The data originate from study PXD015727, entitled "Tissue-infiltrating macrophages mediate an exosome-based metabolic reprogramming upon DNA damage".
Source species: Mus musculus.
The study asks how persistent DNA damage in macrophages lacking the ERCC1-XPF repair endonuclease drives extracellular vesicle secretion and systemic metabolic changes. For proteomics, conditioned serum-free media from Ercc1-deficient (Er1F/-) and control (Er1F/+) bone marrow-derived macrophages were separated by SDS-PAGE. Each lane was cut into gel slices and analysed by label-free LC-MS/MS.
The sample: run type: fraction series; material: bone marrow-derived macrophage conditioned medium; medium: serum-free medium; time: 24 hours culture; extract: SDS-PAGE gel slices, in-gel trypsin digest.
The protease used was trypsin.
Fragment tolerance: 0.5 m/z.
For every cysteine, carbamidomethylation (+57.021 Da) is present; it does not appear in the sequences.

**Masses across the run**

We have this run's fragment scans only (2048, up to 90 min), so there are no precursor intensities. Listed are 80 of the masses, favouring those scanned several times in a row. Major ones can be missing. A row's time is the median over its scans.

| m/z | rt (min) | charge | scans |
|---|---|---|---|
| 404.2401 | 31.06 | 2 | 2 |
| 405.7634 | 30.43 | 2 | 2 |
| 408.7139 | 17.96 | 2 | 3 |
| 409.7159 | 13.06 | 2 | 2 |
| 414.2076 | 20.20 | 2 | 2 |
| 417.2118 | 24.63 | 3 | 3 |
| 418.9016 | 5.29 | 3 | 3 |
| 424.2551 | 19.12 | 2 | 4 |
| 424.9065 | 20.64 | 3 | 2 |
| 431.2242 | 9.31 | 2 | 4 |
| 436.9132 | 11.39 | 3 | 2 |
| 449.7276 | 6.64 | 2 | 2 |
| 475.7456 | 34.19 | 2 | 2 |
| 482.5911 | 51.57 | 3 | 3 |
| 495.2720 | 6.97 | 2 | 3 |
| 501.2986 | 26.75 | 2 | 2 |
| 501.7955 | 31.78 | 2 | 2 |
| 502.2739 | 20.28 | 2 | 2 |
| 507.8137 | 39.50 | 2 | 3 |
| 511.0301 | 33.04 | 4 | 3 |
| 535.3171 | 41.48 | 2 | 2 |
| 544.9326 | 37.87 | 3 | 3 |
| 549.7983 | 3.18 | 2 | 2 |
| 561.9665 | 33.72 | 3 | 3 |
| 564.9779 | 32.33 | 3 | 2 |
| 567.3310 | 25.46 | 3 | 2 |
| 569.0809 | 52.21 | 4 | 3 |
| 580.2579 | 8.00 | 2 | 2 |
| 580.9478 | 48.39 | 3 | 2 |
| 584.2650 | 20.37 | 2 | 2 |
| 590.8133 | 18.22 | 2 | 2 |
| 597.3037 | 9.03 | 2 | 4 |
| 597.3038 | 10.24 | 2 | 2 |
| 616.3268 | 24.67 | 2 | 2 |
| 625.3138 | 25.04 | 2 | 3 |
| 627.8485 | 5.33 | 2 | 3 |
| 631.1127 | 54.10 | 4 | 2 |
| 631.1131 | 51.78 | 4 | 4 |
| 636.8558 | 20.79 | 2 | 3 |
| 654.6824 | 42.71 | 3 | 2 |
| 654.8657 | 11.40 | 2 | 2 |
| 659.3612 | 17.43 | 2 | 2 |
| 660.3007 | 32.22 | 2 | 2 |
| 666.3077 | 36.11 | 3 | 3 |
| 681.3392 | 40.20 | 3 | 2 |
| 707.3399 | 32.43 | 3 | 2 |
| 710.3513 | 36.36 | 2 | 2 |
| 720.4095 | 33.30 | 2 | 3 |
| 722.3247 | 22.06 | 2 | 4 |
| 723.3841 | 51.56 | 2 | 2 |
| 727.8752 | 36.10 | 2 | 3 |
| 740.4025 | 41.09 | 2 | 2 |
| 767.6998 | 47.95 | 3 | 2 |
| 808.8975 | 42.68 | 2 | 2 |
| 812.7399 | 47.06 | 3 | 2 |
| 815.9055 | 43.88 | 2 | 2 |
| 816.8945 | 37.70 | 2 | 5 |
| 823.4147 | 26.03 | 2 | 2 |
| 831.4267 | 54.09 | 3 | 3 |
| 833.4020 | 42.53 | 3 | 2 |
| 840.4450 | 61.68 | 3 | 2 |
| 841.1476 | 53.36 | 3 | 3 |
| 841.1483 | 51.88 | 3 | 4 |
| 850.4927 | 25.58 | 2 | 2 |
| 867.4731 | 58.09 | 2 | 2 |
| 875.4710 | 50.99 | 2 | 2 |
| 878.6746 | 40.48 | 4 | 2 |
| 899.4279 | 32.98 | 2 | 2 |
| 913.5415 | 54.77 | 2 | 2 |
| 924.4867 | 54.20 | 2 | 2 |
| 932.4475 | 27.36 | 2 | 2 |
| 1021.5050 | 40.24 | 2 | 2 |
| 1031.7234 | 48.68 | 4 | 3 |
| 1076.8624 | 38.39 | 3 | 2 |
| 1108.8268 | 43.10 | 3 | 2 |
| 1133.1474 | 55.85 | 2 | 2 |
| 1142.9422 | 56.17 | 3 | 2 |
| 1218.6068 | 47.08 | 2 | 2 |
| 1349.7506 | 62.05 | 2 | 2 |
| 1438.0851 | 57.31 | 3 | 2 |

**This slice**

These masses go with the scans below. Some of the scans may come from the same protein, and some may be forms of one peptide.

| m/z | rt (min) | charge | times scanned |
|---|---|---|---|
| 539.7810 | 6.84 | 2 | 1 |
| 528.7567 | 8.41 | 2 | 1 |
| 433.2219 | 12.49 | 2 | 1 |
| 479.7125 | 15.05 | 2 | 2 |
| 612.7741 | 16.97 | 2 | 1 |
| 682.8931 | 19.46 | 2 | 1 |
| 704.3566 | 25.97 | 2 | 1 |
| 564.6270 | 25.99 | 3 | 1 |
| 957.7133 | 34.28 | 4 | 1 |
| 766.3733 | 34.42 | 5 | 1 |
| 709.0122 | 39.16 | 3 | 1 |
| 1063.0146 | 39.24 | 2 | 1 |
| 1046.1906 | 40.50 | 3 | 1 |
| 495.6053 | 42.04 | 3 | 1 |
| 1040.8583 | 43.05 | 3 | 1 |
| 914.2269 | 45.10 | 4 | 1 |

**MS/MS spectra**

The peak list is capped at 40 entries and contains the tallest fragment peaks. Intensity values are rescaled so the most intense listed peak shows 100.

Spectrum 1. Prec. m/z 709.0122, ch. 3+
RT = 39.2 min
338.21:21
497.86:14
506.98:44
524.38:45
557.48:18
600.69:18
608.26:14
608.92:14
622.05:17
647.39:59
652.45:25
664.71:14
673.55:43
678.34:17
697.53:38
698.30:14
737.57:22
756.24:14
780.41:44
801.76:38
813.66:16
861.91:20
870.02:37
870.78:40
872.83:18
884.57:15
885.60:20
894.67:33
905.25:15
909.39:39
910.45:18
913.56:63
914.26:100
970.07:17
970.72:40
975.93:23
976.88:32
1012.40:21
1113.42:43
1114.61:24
Putative IDs:
#1 ADLSNNRLQGFEQQWYR 0.99
From: Beta-glucuronidase (Gusb, P12265)
Assigned peaks:
y(2) 338.21
b(9)-H2O++ 497.86
b(9)++ 506.98
y(3) 524.38
y(8)++ 557.48
b(11)++ 608.92
y(15)+++ 647.39
y(4) 652.45
b(12)++ 673.55
b(13)++ 737.57
y(11)++ 756.24
y(5) 780.41
b(14)++ 801.76
y(13)++ 870.02
b(8) 884.57
b(15)-H2O++ 885.60
b(15)++ 894.67
y(6) 909.39
y(6) 13C 910.45
y(14)++ 913.56
y(15)++ 970.07
b(16)++ 975.93
b(9) 1012.40
y(8) 1113.42
y(8) 13C 1114.61

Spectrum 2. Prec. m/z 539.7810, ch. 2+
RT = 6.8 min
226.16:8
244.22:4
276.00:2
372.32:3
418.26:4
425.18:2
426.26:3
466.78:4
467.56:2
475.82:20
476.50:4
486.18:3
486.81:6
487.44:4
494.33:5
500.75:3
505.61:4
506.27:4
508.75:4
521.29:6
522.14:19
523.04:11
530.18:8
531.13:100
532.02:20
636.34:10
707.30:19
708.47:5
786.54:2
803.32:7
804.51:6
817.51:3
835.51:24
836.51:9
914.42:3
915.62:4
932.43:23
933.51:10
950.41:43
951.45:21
Putative IDs:
#1 KDKATCVEK 0.99
From: Serotransferrin (TF, Q29443, Bos taurus), a common contaminant
Assigned peaks:
b(2)-H2O 226.16
b(2) 244.22
y(2) 276.00
b(3) 372.32
y(7)++ 418.26
b(4)-H2O 425.18
b(4)-NH3 426.26
y(8)++ 475.82
parent-H2O++ 531.13
y(5) 636.34
y(6) 707.30
y(6) 13C 708.47
b(7) 803.32
y(7)-H2O 817.51
y(7) 835.51
y(7) 13C 836.51
b(8)-H2O 914.42
b(8) 932.43
b(8) 13C 933.51
y(8) 950.41
y(8) 13C 951.45

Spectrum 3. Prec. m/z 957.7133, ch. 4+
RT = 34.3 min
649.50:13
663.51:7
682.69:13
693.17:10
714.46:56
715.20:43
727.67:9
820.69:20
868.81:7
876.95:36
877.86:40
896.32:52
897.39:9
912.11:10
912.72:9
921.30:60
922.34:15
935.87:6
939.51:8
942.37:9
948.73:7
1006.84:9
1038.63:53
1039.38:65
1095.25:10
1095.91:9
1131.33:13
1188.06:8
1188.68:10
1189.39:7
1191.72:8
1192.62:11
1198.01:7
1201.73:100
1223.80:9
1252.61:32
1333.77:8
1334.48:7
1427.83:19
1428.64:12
Putative IDs:
#1 THQKPIIQSEYGADAIPGIHEDPPRM(ox)FSEEYQK 0.90
From: Beta-glucuronidase (Gusb, P12265)
Assigned peaks:
b(11)++ 663.51
y(11)++ 714.46
b(13)++ 727.67
b(15)++ 820.69
b(16)++ 876.95
y(17)++ 1038.63
y(18)++ 1095.25
y(20)++ 1188.06
y(21)++ 1223.80
y(23)++ 1333.77
y(11) 1427.83
y(11) 13C 1428.64

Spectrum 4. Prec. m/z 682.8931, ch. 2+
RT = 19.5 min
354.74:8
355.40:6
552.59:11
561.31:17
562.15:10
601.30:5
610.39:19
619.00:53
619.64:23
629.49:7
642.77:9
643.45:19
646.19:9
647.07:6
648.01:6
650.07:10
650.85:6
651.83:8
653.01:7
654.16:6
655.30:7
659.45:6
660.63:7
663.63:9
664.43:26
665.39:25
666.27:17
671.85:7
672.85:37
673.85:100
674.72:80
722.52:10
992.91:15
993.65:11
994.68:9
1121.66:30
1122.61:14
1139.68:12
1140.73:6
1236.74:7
Putative IDs:
#1 KPFNRPPGVQPK 0.99
From: Tyrosine-protein kinase SYK (Syk, P48025)
Assigned peaks:
y(11)++ 619.00
b(5) 643.45
parent-H2O++ 673.85
y(7) 722.52
b(9) 993.65
b(9) 13C 994.68
b(10) 1121.66
b(10) 13C 1122.61
y(10) 1139.68
y(10) 13C 1140.73
y(11) 1236.74

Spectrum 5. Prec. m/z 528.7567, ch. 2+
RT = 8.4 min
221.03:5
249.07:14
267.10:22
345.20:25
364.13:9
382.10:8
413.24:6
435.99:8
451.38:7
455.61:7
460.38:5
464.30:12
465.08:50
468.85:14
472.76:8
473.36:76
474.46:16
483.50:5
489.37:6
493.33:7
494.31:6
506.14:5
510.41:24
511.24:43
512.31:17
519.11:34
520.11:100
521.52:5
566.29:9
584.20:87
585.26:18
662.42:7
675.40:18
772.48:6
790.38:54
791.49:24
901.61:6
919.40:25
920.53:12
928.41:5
Putative IDs:
#1 HEDSDIRGK 0.99
From: Beta-glucuronidase (Gusb, P12265)
Assigned peaks:
b(2)-H2O 249.07
b(2) 267.10
b(3)-H2O 364.13
b(3) 382.10
y(8)++ 460.38
y(4) 473.36
y(4) 13C 474.46
parent-H2O++ 520.11
b(5) 584.20
b(5) 13C 585.26
y(6) 675.40
y(7)-H2O 772.48
y(7) 790.38
y(7) 13C 791.49
y(8) 919.40
y(8) 13C 920.53

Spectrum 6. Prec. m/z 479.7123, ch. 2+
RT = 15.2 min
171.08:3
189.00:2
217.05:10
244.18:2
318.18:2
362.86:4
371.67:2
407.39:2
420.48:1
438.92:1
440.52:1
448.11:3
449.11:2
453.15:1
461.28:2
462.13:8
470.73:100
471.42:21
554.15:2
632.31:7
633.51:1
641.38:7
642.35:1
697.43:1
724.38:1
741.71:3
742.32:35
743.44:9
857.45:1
Putative IDs:
#1 TDTSM(ox)YPK 0.99
From: Beta-glucuronidase (Gusb, P12265)
Assigned peaks:
a(2) 189.00
b(2) 217.05
y(2) 244.18
b(3) 318.18
y(6)-H2O++ 362.86
parent-H2O++ 470.73
parent-NH3++ 471.42
y(4) 554.15
y(5) 641.38
y(5) 13C 642.35
y(6)-H2O 724.38
y(6) 742.32
y(6) 13C 743.44

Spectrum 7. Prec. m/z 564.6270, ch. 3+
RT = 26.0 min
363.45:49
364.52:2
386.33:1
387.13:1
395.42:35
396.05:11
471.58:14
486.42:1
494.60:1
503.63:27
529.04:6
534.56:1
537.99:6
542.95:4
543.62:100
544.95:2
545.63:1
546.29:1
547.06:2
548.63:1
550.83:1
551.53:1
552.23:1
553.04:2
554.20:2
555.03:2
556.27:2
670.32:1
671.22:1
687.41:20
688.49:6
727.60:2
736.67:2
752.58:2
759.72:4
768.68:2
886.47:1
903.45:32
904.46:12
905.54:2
Putative IDs:
#1 RWTQDTDM(ox)RVVLR 0.99
From: Beta-glucuronidase (Gusb, P12265)
Assigned peaks:
y(6)++ 395.42
y(8)++ 503.63
b(5) 687.41
b(5) 13C 688.49
y(12)++ 768.68
b(7) 903.45

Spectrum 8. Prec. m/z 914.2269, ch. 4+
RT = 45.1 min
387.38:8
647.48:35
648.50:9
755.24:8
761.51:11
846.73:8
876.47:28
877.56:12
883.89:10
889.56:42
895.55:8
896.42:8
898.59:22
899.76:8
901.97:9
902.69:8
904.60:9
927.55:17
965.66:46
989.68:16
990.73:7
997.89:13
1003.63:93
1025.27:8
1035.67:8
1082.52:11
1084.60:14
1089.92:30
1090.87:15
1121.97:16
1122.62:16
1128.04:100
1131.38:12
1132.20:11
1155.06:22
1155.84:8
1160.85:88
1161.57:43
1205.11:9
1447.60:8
Putative IDs:
#1 ILKNEANDPALKDELLAEANVM(ox)QQLDNPYIVR 0.90
From: Tyrosine-protein kinase SYK (Syk, P48025)
Assigned peaks:
y(3) 387.38
y(5) 647.48
y(5) 13C 648.50
y(6) 761.51
b(23)+++ 846.73
y(7) 876.47
y(7) 13C 877.56
b(16)++ 889.56
b(8) 898.59
b(8) 13C 899.76
y(8) or b(18)++ 989.68
b(27)+++ 1003.63
b(19)++ 1025.27
b(28)+++ 1035.67
b(20)++ 1082.52
b(29)+++ 1089.92
b(21)-H2O++ 1122.62
b(30)+++ 1128.04
b(31)+++ 1160.85
b(11)-H2O 1161.57
b(22)++ 1205.11
b(26)++ 1447.60

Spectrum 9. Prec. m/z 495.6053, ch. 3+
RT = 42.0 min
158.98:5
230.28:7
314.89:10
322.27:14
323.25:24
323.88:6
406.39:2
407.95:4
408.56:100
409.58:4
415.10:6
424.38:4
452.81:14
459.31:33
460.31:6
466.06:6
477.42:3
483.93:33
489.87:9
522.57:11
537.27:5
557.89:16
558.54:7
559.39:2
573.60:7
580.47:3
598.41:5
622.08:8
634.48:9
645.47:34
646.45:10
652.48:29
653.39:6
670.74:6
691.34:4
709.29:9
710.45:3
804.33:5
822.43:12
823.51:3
Putative IDs:
#1 ELKALDGLWHFR 0.99
From: Beta-glucuronidase (Gusb, P12265)
Assigned peaks:
y(3)++ 230.28
y(2) 322.27
y(4)++ 323.25
y(6)++ 408.56
b(4)-H2O 424.38
y(11)+++ 452.81
y(3) 459.31
y(3) 13C 460.31
y(7)++ 466.06
parent-H2O+++ 489.87
y(8)++ 522.57
y(9)++ 557.89
y(10)++ 622.08
y(4) 645.47
y(4) 13C 646.45
b(6)-H2O 652.48
b(6)-H2O 13C 653.39
b(8)-H2O 822.43
b(8)-H2O 13C 823.51

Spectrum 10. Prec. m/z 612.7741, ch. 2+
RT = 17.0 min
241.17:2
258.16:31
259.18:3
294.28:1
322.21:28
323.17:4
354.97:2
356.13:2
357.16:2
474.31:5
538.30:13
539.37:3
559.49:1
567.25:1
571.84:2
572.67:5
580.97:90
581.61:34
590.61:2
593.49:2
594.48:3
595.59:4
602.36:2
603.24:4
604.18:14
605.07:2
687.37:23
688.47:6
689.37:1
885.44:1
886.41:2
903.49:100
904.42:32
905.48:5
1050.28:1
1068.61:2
Putative IDs:
#1 RWTQDTDM(ox)R 0.99
From: Beta-glucuronidase (Gusb, P12265)
Assigned peaks:
y(2) 322.21
y(4) 538.30
y(4) 13C 539.37
b(5) 687.37
b(5) 13C 688.47
b(7)-H2O 885.44
b(7)-NH3 886.41
b(7) 903.49
b(7) 13C 904.42

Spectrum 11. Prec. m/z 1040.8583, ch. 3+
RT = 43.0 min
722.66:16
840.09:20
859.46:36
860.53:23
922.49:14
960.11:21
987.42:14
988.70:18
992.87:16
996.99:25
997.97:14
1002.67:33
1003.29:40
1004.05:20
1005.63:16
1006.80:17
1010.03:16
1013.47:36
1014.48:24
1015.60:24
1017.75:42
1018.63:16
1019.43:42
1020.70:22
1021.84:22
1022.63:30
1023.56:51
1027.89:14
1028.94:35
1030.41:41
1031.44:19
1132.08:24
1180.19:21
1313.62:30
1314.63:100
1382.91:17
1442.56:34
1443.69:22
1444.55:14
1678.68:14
Putative IDs:
#1 DKNHPAVVMWSVANEPSSALKPAAYYFK 0.60
From: Beta-glucuronidase (Gusb, P12265), if the peptide is right
Assigned peaks:
b(15)++ 840.09
y(7) 859.46
y(7) 13C 860.53
y(26)+++ 960.11
y(8) 987.42
y(21)++ or b(22)++ 1180.19
y(24)++ 1313.62
y(13) 1442.56
y(13) 13C 1443.69
b(15) 1678.68

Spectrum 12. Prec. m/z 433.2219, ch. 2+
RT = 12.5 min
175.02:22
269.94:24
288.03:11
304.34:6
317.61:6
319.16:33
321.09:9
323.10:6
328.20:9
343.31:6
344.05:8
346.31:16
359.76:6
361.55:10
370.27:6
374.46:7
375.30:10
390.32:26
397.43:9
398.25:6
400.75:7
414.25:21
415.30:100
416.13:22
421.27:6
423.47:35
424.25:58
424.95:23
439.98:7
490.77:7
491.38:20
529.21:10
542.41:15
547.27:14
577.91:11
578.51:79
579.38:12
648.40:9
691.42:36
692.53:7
Putative IDs:
#1 SSISTAGSR 0.99
From: 2'-5'-oligoadenylate synthase 3 (Oas3, Q8VI93)
Assigned peaks:
b(2) or y(1) 175.02
b(3) 288.03
y(3) 319.16
y(7)++ 346.31
b(4) 375.30
y(4) 390.32
parent-H2O++ 424.25
y(5) 491.38
b(6)-H2O 529.21
b(6) 547.27
y(6) 578.51
y(6) 13C 579.38
y(7) 691.42
y(7) 13C 692.53

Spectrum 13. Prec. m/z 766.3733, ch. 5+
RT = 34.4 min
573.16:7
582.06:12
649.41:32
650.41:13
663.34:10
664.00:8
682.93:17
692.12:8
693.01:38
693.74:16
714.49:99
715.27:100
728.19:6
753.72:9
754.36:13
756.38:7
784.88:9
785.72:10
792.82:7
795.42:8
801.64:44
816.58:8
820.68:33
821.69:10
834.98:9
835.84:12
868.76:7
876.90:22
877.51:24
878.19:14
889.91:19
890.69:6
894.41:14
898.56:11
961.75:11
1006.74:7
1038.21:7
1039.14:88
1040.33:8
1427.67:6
The same neutral mass as scan 3, at another charge and at about the same time. Recurring here: scan 3's b(11)++, b(15)++, b(16)++, y(11) and y(11)++.
Putative IDs:
#1 THQKPIIQSEYGADAIPGIHEDPPRM(ox)FSEEYQK 0.90
From: Beta-glucuronidase (Gusb, P12265)
Assigned peaks:
b(10)++ 582.06
b(11)++ 663.34
b(12)++ 692.12
y(17)+++ 693.01
y(11)++ 714.49
y(19)+++ 754.36
b(14)++ 784.88
b(15)++ 820.68
b(16)++ 876.90
y(25)+++ or y(15)++ 961.75
y(11) 1427.67

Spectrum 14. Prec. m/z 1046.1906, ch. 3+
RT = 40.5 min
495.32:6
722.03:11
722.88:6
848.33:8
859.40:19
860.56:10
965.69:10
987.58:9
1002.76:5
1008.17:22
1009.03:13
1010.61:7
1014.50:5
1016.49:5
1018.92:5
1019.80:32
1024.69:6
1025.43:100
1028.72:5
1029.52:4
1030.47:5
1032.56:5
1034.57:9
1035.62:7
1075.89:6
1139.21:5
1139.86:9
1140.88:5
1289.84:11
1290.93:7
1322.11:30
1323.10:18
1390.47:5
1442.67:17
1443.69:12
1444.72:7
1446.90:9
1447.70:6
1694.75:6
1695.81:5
Putative IDs:
#1 DKNHPAVVM(ox)WSVANEPSSALKPAAYYFK 0.90
From: Beta-glucuronidase (Gusb, P12265)
Assigned peaks:
b(4) 495.32
y(13)++ 722.03
b(15)++ 848.33
y(7) 859.40
y(7) 13C 860.56
y(8) 987.58
y(27)+++ or b(9) 1008.17
b(19)++ 1018.92
b(21)++ 1139.86
y(24)++ 1322.11
y(25)++ 1390.47
y(13) 1442.67
y(13) 13C 1443.69
y(26)++ 1446.90
b(15) 1694.75
b(15) 13C 1695.81

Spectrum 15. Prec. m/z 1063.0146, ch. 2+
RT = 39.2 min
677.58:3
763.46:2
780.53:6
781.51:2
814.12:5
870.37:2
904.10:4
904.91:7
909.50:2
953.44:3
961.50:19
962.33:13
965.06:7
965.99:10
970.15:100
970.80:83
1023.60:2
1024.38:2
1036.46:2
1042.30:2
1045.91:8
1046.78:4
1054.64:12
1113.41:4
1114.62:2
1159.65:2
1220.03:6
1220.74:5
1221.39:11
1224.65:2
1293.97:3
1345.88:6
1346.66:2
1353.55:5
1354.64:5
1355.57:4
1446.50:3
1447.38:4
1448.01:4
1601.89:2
The same neutral mass as scan 1, in a different charge state and at about the same time. Shared peaks include that scan's y(5), y(6), y(8) and y(15)++.
Putative IDs:
#1 ADLSNNRLQGFEQQWYR 0.90
From: Beta-glucuronidase (Gusb, P12265)
Assigned peaks:
y(5) 780.53
y(5) 13C 781.51
y(6) 909.50
y(15)++ 970.15
y(8) 1113.41
y(9)-NH3 1224.65
b(12) 1345.88
b(14) 1601.89

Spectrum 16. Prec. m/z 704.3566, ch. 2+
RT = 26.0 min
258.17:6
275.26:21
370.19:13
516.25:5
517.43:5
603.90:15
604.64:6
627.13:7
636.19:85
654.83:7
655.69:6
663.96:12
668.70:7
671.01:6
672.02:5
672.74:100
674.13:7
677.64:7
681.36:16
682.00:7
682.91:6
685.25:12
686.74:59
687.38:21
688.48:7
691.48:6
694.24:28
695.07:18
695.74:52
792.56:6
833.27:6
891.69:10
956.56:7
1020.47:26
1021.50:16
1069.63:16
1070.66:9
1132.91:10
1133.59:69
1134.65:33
Putative IDs:
#1 HHLEVM(ox)EELVR 0.99
From: Beta-glucuronidase (Gusb, P12265)
Assigned peaks:
b(2)-NH3 258.17
b(2) 275.26
b(3)-H2O 370.19
y(4) 516.25
b(4) 517.43
y(10)++ 636.19
parent-H2O++ 695.74
y(6) 792.56
y(7) 891.69
y(8) 1020.47
y(9) 1133.59

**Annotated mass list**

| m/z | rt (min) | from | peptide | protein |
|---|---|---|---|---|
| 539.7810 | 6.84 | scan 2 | KDKATCVEK | TF of Bos taurus, a contaminant |
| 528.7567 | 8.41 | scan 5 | HEDSDIRGK | Gusb |
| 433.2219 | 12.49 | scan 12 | SSISTAGSR | Oas3 |
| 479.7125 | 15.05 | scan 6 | TDTSM(ox)YPK | Gusb |
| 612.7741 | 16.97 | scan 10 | RWTQDTDM(ox)R | Gusb |
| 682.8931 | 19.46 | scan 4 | KPFNRPPGVQPK | Syk |
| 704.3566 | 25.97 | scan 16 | HHLEVM(ox)EELVR | Gusb |
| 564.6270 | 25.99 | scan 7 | RWTQDTDM(ox)RVVLR | Gusb |
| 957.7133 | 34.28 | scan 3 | THQKPIIQSEYGADAIPGIHEDPPRM(ox)FSEEYQK | Gusb |
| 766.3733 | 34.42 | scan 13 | THQKPIIQSEYGADAIPGIHEDPPRM(ox)FSEEYQK | Gusb |
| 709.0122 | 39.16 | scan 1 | ADLSNNRLQGFEQQWYR | Gusb |
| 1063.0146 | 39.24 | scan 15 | ADLSNNRLQGFEQQWYR | Gusb |
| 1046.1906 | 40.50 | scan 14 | DKNHPAVVM(ox)WSVANEPSSALKPAAYYFK | Gusb |
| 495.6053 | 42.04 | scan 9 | ELKALDGLWHFR | Gusb |
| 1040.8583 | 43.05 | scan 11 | DKNHPAVVMWSVANEPSSALKPAAYYFK (uncertain) | Gusb, if the peptide is right |
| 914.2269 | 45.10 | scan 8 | ILKNEANDPALKDELLAEANVM(ox)QQLDNPYIVR | Syk |

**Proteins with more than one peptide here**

- Scans 1, 3, 5, 6, 7, 9, 10, 13, 14, 15 and 16: 9 peptides of Beta-glucuronidase (Gusb, P12265). These scans cover residues 37-65, 110-122, 189-196, 347-355, 421-431, 433-460 and 527-559 of its 648 residues. Scan 11 may belong here too.
- Scans 4 and 8: 2 peptides of Tyrosine-protein kinase SYK (Syk, P48025). These scans cover residues 104-115 and 397-428 of its 629 residues.